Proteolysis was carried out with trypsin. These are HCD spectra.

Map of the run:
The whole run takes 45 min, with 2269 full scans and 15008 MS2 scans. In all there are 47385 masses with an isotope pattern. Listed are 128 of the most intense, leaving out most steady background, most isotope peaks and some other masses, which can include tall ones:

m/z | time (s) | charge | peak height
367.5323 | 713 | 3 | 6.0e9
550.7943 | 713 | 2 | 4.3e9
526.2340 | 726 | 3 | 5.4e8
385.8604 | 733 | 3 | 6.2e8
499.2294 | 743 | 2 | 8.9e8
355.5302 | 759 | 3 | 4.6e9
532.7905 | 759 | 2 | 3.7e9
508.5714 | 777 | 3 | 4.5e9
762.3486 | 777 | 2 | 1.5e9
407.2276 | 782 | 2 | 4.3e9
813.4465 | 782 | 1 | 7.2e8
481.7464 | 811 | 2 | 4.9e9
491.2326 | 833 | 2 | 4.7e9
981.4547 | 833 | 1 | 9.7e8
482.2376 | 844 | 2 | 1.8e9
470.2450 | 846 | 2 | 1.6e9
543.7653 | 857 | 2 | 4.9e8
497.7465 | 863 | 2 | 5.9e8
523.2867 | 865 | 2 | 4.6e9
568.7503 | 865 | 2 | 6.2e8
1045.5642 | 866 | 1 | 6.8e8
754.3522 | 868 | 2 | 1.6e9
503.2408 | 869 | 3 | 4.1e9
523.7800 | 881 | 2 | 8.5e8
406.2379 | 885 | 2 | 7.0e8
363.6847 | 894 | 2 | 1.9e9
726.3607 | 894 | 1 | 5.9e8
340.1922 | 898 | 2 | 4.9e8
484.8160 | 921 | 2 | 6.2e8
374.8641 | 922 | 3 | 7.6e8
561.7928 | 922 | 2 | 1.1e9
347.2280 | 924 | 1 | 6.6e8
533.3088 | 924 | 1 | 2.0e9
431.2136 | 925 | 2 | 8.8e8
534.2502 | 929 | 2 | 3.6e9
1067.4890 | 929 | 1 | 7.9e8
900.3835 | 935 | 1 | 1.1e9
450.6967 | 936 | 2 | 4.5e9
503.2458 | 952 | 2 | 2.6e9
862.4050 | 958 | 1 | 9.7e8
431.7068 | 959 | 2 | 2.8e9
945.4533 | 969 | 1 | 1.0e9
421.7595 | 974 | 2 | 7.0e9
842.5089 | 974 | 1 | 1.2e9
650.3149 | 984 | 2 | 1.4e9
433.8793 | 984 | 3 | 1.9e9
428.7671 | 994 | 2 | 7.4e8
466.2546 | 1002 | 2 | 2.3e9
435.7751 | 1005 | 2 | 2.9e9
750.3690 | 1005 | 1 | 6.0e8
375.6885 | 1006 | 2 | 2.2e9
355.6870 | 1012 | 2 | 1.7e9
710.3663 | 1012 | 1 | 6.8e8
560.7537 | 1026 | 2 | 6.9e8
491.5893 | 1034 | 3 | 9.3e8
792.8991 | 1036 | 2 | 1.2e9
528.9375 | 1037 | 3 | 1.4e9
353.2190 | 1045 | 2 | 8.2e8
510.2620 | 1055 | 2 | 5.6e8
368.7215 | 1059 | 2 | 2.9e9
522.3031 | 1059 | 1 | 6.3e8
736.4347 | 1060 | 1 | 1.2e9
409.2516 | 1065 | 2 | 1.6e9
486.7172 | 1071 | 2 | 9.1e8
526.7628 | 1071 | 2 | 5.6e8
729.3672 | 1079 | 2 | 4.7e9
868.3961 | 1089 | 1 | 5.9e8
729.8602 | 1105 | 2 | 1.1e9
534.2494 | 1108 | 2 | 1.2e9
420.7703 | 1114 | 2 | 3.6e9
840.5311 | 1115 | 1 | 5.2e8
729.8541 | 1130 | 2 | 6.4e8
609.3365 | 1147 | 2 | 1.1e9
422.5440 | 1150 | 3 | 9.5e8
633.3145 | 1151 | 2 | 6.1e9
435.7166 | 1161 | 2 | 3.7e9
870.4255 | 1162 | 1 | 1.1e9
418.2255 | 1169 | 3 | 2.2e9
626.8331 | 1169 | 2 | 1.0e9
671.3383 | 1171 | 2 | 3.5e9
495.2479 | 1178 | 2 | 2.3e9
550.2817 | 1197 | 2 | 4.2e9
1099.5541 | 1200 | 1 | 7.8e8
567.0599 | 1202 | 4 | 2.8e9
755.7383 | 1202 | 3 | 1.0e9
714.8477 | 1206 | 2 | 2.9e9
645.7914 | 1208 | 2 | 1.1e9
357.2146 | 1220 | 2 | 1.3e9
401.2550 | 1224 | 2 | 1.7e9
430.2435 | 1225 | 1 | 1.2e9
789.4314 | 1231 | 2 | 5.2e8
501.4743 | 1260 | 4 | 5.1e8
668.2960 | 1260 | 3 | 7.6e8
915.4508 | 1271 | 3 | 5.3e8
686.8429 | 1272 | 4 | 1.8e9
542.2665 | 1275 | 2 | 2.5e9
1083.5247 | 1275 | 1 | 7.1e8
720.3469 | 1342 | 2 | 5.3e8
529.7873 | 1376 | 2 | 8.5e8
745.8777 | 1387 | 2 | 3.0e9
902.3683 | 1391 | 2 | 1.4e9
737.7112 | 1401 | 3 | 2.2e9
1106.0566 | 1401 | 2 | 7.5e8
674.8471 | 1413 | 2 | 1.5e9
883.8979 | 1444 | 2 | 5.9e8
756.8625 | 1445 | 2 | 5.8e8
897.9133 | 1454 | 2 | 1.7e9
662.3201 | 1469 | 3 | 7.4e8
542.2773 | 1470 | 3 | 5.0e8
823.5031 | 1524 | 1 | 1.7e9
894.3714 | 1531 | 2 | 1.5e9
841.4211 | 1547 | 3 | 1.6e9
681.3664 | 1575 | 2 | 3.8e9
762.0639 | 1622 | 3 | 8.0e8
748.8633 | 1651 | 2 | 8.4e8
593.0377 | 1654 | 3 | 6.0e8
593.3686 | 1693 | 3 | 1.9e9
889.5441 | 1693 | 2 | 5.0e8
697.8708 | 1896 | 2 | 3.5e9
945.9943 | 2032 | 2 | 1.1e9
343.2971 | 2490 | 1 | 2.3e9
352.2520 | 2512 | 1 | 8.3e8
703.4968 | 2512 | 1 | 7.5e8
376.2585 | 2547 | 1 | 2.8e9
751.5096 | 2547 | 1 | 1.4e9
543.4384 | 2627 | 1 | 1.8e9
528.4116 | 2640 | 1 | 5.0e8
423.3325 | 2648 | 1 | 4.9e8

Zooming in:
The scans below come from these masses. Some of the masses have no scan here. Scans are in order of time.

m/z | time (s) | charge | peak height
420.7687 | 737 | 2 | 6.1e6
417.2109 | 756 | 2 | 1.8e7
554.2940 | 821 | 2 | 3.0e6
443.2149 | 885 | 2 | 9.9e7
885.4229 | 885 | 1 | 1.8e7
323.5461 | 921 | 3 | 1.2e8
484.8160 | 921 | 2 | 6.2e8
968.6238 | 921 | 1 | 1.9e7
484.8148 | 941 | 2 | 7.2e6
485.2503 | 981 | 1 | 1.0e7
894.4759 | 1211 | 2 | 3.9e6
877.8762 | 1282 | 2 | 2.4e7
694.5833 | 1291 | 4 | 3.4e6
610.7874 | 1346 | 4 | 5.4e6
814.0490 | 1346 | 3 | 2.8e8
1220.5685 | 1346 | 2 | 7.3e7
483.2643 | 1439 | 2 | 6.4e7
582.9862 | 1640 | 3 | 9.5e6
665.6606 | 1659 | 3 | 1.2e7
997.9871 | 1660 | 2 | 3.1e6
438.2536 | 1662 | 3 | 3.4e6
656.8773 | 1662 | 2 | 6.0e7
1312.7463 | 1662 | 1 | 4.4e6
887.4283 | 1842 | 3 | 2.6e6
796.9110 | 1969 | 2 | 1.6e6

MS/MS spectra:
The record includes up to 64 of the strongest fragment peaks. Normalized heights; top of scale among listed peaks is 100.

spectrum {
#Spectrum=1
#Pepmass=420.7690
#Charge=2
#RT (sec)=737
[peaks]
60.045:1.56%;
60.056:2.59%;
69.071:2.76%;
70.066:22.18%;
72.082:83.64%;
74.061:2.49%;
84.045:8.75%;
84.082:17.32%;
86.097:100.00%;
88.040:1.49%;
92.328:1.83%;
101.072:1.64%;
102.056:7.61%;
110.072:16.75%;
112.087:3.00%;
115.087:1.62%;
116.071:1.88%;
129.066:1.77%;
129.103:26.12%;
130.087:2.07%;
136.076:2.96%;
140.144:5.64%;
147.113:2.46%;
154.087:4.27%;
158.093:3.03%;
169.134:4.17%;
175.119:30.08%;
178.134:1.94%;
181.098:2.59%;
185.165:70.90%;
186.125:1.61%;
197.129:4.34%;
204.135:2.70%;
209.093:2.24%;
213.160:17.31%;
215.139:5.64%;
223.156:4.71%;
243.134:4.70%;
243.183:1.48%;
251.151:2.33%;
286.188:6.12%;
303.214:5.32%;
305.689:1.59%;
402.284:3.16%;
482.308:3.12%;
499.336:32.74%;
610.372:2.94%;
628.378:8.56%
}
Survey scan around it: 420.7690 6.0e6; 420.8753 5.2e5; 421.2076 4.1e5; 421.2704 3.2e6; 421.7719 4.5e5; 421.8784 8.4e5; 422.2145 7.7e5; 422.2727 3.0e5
ID: VIEPVKR
Conf.: confident
Lower-ranked matches: none close
Marked peaks: 86.10 immonium L/I, 72.08 immonium V, 185.17 a2+, 499.34 y4+, 175.12 y1+, 70.07 immonium P, 84.08 immonium K-NH3, 213.16 b2+, 84.05 immonium E-H2O, 628.38 y5+, 102.06 immonium E, 286.19 y2-NH3+, 215.14 int IE-CO, 303.21 y2+, 243.13 int IE, 197.13 int PV, 169.13 int PV-CO, 402.28 y3+, 482.31 y4-NH3+, 158.09 y1-NH3+, 112.09 immonium R-NH3, 610.37 y5-H2O+, 305.69 y5-H2O++

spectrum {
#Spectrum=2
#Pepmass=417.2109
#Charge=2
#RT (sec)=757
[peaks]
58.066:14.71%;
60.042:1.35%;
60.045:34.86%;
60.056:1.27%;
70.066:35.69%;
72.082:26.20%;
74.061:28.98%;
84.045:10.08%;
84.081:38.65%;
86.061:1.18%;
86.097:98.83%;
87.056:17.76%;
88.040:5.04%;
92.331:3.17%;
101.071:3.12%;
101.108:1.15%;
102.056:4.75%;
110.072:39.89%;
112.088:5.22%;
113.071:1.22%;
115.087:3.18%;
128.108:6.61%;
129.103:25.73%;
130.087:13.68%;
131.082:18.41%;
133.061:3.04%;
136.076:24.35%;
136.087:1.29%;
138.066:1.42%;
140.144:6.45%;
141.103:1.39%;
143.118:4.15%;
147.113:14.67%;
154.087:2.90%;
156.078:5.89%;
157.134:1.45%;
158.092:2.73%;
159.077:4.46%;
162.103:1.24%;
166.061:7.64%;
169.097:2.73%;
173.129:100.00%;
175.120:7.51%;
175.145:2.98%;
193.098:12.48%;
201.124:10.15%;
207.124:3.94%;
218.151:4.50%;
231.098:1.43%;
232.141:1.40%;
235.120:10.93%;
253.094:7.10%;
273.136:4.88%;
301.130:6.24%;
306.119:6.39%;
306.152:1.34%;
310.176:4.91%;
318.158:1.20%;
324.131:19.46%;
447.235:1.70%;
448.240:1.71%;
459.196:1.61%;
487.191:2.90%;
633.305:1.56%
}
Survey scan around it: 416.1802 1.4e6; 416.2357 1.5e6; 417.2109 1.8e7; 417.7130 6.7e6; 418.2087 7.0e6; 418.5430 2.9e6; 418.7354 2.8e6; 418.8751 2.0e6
ID: SLADHYK
Conf.: probable
Lower-ranked matches: none close
Marked peaks: 173.13 a2+, 86.10 immonium L/I, 110.07 immonium H, 84.08 immonium K-NH3, 60.05 a1+, 129.10 y1-H2O+, 136.08 immonium Y, 324.13 int ADH, 147.11 y1+, 130.09 y1-NH3+, 201.12 b2+, 253.09 int DH, 301.13 int HY, 88.04 immonium D, 310.18 y2+, 273.14 int HY-CO, 447.24 y3+, 633.31 y5+, 101.11 immonium K

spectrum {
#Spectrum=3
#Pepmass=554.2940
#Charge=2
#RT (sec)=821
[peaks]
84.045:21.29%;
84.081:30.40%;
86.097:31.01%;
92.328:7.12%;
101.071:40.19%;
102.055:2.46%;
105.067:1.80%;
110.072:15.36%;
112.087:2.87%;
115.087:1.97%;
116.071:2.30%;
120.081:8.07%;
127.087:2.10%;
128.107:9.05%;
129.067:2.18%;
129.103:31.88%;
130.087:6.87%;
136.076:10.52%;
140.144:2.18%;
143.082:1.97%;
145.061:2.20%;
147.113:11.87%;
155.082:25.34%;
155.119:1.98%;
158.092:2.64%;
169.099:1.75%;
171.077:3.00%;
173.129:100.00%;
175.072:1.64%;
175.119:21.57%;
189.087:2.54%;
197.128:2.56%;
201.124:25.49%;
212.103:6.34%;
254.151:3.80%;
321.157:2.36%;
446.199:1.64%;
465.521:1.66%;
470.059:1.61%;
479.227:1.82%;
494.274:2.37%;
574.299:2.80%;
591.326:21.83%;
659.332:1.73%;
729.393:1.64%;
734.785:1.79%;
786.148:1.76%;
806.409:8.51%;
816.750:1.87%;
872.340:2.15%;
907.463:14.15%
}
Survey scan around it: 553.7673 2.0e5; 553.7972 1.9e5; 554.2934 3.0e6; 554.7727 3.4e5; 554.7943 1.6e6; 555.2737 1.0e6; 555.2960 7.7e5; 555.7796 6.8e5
ID: TVTSQPGVYR
Conf.: confident
Lower-ranked matches: none close
Marked peaks: 173.13 a2+, 101.07 immonium Q, 201.12 b2+, 155.08 int PG, 591.33 y5+, 175.12 y1+, 84.05 immonium Q-NH3, 907.46 y8+, 136.08 immonium Y, 806.41 y7+, 254.15 int PGV, 171.08 int TS-H2O, 112.09 immonium R-NH3, 574.30 y5-NH3+, 158.09 y1-NH3+, 189.09 int TS, 494.27 y4+, 321.16 y2-NH3+, 127.09 int PG-CO

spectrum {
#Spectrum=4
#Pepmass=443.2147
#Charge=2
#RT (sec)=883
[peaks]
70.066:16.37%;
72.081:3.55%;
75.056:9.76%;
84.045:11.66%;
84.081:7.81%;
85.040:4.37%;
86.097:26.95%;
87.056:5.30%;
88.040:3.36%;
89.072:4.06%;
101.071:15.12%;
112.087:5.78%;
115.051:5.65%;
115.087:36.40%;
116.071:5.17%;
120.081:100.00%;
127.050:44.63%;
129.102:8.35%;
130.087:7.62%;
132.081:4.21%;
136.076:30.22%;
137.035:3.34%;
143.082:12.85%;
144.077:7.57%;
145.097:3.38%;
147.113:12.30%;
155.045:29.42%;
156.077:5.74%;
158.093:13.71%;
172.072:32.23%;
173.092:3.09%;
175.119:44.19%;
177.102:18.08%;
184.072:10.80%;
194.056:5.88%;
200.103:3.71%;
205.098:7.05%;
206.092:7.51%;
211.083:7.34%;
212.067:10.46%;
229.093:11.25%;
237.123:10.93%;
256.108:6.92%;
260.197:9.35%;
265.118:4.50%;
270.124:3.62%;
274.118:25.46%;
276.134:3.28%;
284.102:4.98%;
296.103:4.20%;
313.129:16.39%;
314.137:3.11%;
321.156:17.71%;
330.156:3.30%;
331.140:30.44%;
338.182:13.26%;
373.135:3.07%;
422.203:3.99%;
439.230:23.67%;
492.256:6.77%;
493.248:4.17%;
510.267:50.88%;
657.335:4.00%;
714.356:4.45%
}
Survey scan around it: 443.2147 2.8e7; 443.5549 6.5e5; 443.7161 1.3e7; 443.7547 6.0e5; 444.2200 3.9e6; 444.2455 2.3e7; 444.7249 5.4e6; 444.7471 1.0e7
ID: GNGFATYR
Conf.: confident
Lower-ranked matches: none close
Marked peaks: 120.08 immonium F, 510.27 y4+, 175.12 y1+, 172.07 b2+, 136.08 immonium Y, 155.05 b2-NH3+, 439.23 y3+, 177.10 int GF-CO, 321.16 y2-NH3+, 158.09 y1-NH3+, 338.18 y2+, 229.09 b3+, 237.12 int TY-CO, 212.07 b3-NH3+, 144.08 a2+, 211.08 b3-H2O+, 205.10 int GF, 492.26 y4-H2O+, 112.09 immonium R-NH3, 87.06 immonium N, 265.12 int TY, 714.36 y6+, 657.34 y5+, 422.20 y3-NH3+, 145.10 int AT-CO, 276.13 int GFA, 173.09 int AT

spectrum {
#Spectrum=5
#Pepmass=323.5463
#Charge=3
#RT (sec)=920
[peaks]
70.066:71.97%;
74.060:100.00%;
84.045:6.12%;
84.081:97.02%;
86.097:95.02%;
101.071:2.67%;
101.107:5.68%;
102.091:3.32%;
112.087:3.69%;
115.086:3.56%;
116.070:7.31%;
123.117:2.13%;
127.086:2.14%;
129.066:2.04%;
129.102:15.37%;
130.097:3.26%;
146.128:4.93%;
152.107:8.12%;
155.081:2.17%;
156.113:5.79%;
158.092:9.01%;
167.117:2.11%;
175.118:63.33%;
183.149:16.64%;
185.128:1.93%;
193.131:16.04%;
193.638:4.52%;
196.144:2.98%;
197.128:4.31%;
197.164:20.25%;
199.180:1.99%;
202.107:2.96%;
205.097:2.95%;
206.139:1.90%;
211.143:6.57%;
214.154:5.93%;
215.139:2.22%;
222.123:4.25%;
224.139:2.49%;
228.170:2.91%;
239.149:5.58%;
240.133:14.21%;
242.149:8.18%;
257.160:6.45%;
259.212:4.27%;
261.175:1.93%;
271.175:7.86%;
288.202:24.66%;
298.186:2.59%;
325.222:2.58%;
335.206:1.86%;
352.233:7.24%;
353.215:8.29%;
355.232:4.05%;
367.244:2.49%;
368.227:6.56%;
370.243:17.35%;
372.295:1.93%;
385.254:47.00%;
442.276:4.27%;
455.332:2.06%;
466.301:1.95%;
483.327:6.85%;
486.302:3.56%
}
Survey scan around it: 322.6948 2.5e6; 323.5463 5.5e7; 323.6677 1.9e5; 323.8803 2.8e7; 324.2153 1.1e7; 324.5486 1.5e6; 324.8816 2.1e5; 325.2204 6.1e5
ID: KQLLTPLR
Conf.: confident
Lower-ranked matches: none close
Marked peaks: 74.06 immonium T, 84.08 immonium K-NH3, 86.10 immonium L/I, 70.07 immonium P, 175.12 y1+, 385.25 y3+, 288.20 y2+, 370.24 b3+, 183.15 int PL-CO, 193.13 y3++, 240.13 b2-NH3+, 158.09 y1-NH3+, 353.22 b3-NH3+, 242.15 int QL, 271.18 y2-NH3+, 352.23 b3-H2O+, 483.33 b4+, 211.14 int PL, 368.23 y3-NH3+, 257.16 b2+, 84.05 immonium Q-NH3, 214.15 int QL-CO, 101.11 a1+, 239.15 b2-H2O+, 197.13 int LT-H2O, 355.23 int QLL, 112.09 immonium R-NH3, 486.30 y4+, 101.07 immonium Q, 367.24 y3-H2O+, 215.14 int LT, 455.33 a4+, 466.30 b4-NH3+

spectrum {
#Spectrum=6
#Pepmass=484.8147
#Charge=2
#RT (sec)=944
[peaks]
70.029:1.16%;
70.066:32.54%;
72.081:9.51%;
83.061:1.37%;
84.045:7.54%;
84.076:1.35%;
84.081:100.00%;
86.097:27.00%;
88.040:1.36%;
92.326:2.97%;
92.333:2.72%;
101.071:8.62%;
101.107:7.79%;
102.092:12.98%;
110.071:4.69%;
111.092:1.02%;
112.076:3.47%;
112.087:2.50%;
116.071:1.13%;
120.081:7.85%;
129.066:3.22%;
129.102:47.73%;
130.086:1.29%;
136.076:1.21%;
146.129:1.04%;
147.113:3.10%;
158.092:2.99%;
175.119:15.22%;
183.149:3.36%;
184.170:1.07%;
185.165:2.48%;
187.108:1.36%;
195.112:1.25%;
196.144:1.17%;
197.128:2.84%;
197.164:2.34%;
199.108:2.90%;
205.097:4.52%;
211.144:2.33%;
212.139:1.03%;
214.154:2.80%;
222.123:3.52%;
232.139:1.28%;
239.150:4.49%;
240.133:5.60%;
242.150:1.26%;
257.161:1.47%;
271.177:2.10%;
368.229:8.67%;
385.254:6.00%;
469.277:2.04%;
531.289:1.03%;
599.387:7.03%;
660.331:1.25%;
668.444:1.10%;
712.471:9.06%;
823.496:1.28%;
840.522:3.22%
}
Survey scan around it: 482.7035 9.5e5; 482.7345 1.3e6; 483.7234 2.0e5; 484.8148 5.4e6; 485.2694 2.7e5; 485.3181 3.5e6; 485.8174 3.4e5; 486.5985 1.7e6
Same neutral mass as scan 5, at another charge and at about the same time. Recurring here: scan 5's b2+, y1+ and y3+.
ID: KQLLTPLR
Conf.: confident
Lower-ranked matches: none close
Marked peaks: 84.08 immonium K-NH3, 70.07 immonium P, 86.10 immonium L/I, 175.12 y1+, 712.47 y6+, 368.23 y3-NH3+, 101.07 immonium Q, 101.11 a1+, 84.05 immonium Q-NH3, 599.39 y5+, 385.25 y3+, 240.13 b2-NH3+, 239.15 b2-H2O+, 840.52 y7+, 158.09 y1-NH3+, 112.09 immonium R-NH3, 271.18 y2-NH3+, 469.28 y4-NH3+, 257.16 b2+, 823.50 y7-NH3+

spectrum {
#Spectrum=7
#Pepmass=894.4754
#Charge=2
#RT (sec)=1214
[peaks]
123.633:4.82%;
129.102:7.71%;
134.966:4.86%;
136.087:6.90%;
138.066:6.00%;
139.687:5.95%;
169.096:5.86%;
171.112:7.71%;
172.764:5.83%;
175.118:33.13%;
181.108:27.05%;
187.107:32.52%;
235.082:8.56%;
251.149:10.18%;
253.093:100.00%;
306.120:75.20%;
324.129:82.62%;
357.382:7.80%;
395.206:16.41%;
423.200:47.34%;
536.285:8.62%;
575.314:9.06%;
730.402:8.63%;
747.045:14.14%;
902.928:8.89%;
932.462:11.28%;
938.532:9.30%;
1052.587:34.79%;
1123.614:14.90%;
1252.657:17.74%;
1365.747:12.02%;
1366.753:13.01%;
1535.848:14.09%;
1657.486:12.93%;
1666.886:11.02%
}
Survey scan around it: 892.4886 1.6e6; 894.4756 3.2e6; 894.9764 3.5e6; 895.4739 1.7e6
ID: HDAVLEAGGLHIIGTER
Conf.: confident
Lower-ranked matches: none close
Marked peaks: 253.09 b2+, 324.13 b3+, 306.12 b3-H2O+, 423.20 b4+, 1052.59 y10+, 175.12 y1+, 1252.66 y12+, 395.21 a4+, 1123.61 y11+, 1535.85 y15+, 1366.75 y13+ 13C, 1365.75 y13+, 251.15 int LH, 938.53 y8+, 575.31 y5+, 536.29 b5+, 235.08 b2-H2O+, 171.11 int AV

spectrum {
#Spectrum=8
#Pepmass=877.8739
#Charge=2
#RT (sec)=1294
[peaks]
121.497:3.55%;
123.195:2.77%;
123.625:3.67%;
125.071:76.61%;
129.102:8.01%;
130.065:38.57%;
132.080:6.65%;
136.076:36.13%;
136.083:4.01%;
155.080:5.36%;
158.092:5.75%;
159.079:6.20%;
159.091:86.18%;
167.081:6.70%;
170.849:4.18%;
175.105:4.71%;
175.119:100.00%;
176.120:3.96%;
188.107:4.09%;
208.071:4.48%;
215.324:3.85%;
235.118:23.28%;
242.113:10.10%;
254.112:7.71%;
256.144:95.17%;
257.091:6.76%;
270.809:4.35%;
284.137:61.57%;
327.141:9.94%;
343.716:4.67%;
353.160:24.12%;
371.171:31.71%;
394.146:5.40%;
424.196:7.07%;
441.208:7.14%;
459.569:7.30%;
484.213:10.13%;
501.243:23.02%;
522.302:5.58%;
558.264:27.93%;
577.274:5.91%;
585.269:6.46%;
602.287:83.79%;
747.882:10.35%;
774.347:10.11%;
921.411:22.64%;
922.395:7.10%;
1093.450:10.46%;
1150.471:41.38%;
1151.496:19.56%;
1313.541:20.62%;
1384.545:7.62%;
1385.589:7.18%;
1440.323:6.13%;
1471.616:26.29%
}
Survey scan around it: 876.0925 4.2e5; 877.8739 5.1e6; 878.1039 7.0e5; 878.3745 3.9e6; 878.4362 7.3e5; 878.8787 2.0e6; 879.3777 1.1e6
ID: PWSAYGGDFGDTPNDR
Conf.: confident
Lower-ranked matches: none close
Marked peaks: 175.12 y1+, 256.14 a2+, 159.09 immonium W, 602.29 y5+, 284.14 b2+, 1150.47 y11+, 136.08 immonium Y, 371.17 b3+, 1471.62 y14+, 353.16 b3-H2O+, 501.24 y4+, 921.41 y8+, 1313.54 y12+, 1093.45 y10+, 484.21 y4-NH3+, 774.35 y7+, 424.20 b4-H2O+, 585.27 y5-NH3+, 158.09 y1-NH3+, 176.12 y1+ 13C

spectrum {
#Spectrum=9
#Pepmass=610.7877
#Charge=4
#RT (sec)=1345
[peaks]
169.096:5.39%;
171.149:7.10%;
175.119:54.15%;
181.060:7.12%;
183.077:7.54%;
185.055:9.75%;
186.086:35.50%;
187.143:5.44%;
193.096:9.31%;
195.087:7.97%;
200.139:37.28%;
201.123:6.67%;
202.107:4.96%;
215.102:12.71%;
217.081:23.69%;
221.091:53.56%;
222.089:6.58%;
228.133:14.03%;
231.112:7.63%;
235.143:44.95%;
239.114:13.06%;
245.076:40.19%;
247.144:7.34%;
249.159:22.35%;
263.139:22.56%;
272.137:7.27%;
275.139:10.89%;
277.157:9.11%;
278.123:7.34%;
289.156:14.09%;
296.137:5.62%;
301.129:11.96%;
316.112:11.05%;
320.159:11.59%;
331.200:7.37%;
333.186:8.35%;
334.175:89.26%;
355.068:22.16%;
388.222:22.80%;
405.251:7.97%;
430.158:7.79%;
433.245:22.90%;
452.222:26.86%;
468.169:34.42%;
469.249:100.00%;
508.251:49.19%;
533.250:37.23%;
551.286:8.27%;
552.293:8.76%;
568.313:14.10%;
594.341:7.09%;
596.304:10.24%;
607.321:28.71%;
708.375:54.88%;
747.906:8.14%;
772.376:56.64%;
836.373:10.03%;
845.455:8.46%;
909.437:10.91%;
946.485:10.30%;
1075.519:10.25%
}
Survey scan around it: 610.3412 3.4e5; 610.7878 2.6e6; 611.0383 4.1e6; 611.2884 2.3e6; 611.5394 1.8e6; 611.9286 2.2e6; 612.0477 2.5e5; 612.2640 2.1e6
ID: YGLYVVDEANIETHGM[+15.9949]VPM[+15.9949]NR
Conf.: probable
Lower-ranked matches: none close
Marked peaks: 469.25 y4-CH4SO+, 334.18 b3+, 772.38 y7-CH4SO+, 175.12 y1+, 221.09 b2+, 533.25 y4+, 433.25 int GLYV, 568.31 a5+, 316.11 int DEA, 909.44 y8-CH4SO+, 596.30 b5+, 836.37 y7+, 193.10 a2+, 430.16 int DEAN, 278.12 int THG-H2O, 272.14 y2-NH3+, 296.14 int THG

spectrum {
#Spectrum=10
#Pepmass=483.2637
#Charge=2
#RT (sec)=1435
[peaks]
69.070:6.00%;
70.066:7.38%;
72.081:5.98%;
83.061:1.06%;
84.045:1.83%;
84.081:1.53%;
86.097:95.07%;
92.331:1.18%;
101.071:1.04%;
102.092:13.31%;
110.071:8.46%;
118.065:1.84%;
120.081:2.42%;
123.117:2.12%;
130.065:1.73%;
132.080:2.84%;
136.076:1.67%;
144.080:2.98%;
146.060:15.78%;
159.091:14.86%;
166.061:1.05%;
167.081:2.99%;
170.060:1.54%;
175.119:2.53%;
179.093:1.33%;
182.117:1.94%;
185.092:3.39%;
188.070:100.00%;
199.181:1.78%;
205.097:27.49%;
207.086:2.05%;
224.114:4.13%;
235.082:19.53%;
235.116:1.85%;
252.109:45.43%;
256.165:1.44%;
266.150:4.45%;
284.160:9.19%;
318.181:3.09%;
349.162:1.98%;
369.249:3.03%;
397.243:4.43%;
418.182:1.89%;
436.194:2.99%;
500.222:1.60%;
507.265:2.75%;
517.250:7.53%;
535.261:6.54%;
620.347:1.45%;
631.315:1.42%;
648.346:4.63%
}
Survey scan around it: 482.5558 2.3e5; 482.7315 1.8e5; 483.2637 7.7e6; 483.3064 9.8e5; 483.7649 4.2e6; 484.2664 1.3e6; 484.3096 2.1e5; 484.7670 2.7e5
ID: NHPSVIIW
Conf.: confident
Lower-ranked matches: none close
Marked peaks: 86.10 immonium L/I, 252.11 b2+, 205.10 y1+, 235.08 b2-NH3+, 159.09 immonium W, 284.16 int PSV, 110.07 immonium H, 517.25 b5-H2O+, 70.07 immonium P, 535.26 b5+, 72.08 immonium V, 648.35 b6+, 266.15 int PSV-H2O, 397.24 int PSVI, 224.11 a2+, 185.09 int PS, 318.18 y2+, 167.08 int PS-H2O, 436.19 b4+, 507.27 a5+, 349.16 b3+, 418.18 b4-H2O+, 235.12 int HP, 620.35 a6+, 631.32 b6-NH3+

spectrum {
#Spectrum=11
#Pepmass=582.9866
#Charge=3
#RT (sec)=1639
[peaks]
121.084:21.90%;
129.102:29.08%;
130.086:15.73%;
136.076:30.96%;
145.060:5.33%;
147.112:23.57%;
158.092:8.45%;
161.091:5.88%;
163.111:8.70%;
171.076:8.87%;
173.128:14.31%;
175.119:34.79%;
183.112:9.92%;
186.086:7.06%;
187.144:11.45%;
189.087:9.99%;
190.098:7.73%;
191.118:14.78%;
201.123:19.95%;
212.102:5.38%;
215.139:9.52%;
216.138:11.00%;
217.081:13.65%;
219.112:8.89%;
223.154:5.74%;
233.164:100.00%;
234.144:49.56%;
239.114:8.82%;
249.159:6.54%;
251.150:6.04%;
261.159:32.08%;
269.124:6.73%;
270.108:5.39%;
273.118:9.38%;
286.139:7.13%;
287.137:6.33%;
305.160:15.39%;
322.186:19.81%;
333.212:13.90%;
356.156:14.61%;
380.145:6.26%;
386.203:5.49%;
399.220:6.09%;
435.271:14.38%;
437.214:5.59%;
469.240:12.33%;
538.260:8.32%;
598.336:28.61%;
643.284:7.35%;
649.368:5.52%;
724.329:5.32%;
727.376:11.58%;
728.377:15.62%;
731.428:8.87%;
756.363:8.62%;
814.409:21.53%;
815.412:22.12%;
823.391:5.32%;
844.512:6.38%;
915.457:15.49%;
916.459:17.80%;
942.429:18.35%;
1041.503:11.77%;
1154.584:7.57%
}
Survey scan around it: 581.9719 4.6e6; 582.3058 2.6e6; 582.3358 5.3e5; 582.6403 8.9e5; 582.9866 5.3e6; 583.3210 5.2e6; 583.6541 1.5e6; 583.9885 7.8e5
ID: FLAFGETHLADVLVSK
Conf.: probable
Lower-ranked matches: none close
Marked peaks: 233.16 a2+, 234.14 y2+, 261.16 b2+, 129.10 y1-H2O+, 147.11 y1+, 322.19 y6-NH3++, 130.09 y1-NH3+, 333.21 y3+, 215.14 y4-NH3++, 731.43 y7+, 286.14 int ADV, 844.51 y8+, 399.22 int LADV, 437.21 int HLAD

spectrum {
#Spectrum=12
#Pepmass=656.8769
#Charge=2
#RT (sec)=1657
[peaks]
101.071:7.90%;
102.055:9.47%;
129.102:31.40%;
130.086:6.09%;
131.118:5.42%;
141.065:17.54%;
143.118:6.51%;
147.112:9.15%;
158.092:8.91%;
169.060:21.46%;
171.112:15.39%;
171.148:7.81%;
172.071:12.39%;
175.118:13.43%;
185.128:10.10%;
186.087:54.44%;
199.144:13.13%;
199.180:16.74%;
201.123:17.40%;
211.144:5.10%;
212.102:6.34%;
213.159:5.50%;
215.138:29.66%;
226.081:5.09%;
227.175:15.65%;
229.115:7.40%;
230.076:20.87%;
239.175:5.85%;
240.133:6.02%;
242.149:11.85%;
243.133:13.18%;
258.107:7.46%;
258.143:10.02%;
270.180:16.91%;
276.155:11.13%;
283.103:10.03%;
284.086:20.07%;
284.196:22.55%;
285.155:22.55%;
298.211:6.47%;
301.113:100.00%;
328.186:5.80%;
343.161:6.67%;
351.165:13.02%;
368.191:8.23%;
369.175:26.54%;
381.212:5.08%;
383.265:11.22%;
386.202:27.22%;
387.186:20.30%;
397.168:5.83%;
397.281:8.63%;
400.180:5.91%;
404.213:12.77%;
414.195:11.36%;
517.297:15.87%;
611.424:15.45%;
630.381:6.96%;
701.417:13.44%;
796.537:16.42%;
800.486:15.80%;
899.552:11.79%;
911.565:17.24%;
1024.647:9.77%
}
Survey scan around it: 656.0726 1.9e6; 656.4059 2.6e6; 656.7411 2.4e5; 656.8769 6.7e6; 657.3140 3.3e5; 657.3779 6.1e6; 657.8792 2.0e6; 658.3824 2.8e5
ID: ANDIVVALLQEK
Conf.: confident
Lower-ranked matches: none close
Marked peaks: 301.11 b3+, 186.09 b2+, 129.10 y1-H2O+, 386.20 y3-H2O+, 284.20 int VAL, 169.06 b2-NH3+, 230.08 int ND, 387.19 y3-NH3+, 284.09 b3-NH3+, 270.18 int VVA, 199.18 int LL-CO, 517.30 y4+, 800.49 y7+, 227.18 int LL, 171.11 int VA, 701.42 y6+, 199.14 int VV, 404.21 y3+, 242.15 int LQ, 899.55 y8+, 414.20 b4+, 383.27 int IVVA, 276.16 y2+, 185.13 int AL, 283.10 b3-H2O+, 258.14 y2-H2O+, 102.06 immonium E, 147.11 y1+, 158.09 a2+, 397.28 int VALL, 101.07 immonium Q, 171.15 int VV-CO, 258.11 int QE, 630.38 y5+, 343.16 int NDI, 143.12 int VA-CO, 298.21 int ALL, 130.09 y1-NH3+, 397.17 b4-NH3+, 328.19 int DIV, 213.16 int IV

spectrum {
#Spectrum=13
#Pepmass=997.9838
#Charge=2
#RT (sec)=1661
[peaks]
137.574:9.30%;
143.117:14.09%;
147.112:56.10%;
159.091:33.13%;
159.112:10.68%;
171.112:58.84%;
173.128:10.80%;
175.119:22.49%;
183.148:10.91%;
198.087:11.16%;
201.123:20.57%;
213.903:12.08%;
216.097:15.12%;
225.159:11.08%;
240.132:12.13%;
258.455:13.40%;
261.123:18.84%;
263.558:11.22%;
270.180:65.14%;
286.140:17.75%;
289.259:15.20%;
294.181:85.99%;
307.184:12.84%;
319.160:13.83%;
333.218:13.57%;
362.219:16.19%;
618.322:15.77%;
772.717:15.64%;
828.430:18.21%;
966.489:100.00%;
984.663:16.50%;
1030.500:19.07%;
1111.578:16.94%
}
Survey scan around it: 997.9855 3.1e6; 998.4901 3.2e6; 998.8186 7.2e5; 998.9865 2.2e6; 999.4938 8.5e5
ID: LGVLGDWSHPYLTM[+15.9949]DFK
Conf.: probable
Lower-ranked matches: none close
Marked peaks: 966.49 y8-CH4SO+, 294.18 y2+, 270.18 b3+, 171.11 b2+, 147.11 y1+, 159.09 immonium W, 1030.50 y8+, 261.12 int PY, 828.43 b8+, 286.14 int LGD, 143.12 a2+

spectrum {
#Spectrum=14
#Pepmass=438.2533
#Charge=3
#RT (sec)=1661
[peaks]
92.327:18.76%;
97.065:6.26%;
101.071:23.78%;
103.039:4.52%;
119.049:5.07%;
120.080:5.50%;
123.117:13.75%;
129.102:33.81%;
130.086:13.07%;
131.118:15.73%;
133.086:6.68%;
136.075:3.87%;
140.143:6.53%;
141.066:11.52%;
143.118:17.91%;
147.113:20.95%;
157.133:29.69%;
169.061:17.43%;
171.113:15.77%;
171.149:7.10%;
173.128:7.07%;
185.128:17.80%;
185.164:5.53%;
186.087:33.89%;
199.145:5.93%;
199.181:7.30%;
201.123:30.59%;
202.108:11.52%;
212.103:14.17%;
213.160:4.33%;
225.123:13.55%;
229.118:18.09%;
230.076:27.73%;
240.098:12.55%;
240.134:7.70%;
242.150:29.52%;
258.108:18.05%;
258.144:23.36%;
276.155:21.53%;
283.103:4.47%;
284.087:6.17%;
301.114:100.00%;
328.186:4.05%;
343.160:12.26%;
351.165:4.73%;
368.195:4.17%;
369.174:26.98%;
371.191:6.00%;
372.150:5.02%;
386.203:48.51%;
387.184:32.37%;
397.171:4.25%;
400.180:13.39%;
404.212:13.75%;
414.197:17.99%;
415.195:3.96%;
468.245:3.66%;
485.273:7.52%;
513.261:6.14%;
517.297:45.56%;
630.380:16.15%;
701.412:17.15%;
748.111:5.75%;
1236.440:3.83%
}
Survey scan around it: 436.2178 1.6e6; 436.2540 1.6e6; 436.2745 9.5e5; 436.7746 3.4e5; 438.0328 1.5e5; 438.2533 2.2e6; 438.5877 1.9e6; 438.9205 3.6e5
Same neutral mass as scan 12, at another charge and at about the same time. Recurring here: that scan's b3+, b4+, y1+, y2+, y3+, y4+, y5+ and y6+.
ID: ANDIVVALLQEK
Conf.: confident
Lower-ranked matches: none close
Marked peaks: 301.11 b3+, 386.20 y3-H2O+, 517.30 y4+, 186.09 b2+, 129.10 y1-H2O+, 387.18 y3-NH3+, 201.12 int DI-CO, 157.13 int AL-CO, 242.15 int LQ, 230.08 int ND, 101.07 immonium Q, 258.14 y2-H2O+, 276.16 y2+, 147.11 y1+, 229.12 int DI, 258.11 int QE, 414.20 b4+, 143.12 int VA-CO, 185.13 int AL, 169.06 b2-NH3+, 701.41 y6+, 630.38 y5+, 171.11 int VA, 404.21 y3+, 130.09 y1-NH3+, 240.10 int QE-H2O, 343.16 int NDI, 485.27 a5+, 171.15 int VV-CO, 284.09 b3-NH3+, 513.26 b5+, 371.19 int LQE, 199.15 int VV, 185.16 int IV-CO, 283.10 b3-H2O+, 213.16 int IV, 397.17 b4-NH3+, 328.19 int DIV

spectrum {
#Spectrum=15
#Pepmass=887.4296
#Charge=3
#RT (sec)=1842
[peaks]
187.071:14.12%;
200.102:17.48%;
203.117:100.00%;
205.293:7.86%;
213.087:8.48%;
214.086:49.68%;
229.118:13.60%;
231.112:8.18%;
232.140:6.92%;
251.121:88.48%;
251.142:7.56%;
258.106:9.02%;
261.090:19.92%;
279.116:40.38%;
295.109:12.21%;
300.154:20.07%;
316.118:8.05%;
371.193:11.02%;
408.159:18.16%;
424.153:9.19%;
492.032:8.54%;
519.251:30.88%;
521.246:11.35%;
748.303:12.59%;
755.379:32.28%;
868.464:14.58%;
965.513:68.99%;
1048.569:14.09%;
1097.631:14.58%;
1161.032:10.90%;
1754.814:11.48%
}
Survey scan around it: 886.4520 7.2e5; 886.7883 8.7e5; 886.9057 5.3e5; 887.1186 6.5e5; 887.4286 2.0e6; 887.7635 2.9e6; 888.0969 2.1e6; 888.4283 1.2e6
ID: FMELIDALAQETADM[+15.9949]PLHVQTDR
Conf.: probable
Lower-ranked matches: none close
Marked peaks: 251.12 a2+, 965.51 y8+, 279.12 b2+, 755.38 y6+, 519.25 y4+, 300.15 int IDA, 261.09 int ME, 408.16 b3+, 200.10 int AQ, 868.46 y7+, 187.07 int DA, 229.12 int ID, 521.25 b4+, 371.19 int DALA, 258.11 int QE

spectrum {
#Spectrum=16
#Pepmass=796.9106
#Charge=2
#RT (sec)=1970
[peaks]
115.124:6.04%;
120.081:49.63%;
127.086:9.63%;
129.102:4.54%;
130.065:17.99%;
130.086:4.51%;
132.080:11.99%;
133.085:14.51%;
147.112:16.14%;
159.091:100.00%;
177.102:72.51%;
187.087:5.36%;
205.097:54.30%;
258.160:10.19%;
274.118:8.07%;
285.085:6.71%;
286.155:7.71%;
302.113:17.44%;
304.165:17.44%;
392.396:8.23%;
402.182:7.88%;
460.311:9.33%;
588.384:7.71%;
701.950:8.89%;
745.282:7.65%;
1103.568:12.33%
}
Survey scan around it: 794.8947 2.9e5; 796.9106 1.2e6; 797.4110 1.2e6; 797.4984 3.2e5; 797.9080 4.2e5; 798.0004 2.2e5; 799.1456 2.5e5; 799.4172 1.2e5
ID: GFVWDWVDQSLIK
Conf.: probable
Lower-ranked matches: none close
Marked peaks: 159.09 immonium W, 177.10 a2+, 205.10 b2+, 120.08 immonium F, 302.11 int WD, 304.17 b3+, 147.11 y1+, 1103.57 y9+, 460.31 y4+, 274.12 int WD-CO, 286.16 b3-H2O+, 187.09 b2-H2O+, 129.10 y1-H2O+, 130.09 y1-NH3+

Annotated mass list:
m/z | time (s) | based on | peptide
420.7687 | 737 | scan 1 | VIEPVKR
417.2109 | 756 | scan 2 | SLADHYK
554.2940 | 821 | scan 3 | TVTSQPGVYR
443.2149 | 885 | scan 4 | GNGFATYR
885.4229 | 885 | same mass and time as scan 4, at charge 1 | GNGFATYR
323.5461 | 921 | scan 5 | KQLLTPLR
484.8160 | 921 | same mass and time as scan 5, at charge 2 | KQLLTPLR
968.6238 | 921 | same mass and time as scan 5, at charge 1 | KQLLTPLR
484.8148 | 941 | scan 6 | KQLLTPLR
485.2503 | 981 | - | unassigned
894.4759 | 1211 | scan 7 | HDAVLEAGGLHIIGTER
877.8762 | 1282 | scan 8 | PWSAYGGDFGDTPNDR
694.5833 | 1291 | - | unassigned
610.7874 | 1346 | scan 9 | YGLYVVDEANIETHGM[+15.9949]VPM[+15.9949]NR
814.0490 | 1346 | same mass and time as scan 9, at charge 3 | YGLYVVDEANIETHGM[+15.9949]VPM[+15.9949]NR
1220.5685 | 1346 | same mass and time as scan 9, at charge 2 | YGLYVVDEANIETHGM[+15.9949]VPM[+15.9949]NR
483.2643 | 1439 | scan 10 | NHPSVIIW
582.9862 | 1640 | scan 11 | FLAFGETHLADVLVSK
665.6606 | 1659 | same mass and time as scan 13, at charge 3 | LGVLGDWSHPYLTM[+15.9949]DFK
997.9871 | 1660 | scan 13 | LGVLGDWSHPYLTM[+15.9949]DFK
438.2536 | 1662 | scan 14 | ANDIVVALLQEK
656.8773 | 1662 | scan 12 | ANDIVVALLQEK
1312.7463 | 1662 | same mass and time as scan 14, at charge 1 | ANDIVVALLQEK
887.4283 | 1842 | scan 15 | FMELIDALAQETADM[+15.9949]PLHVQTDR
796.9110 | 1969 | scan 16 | GFVWDWVDQSLIK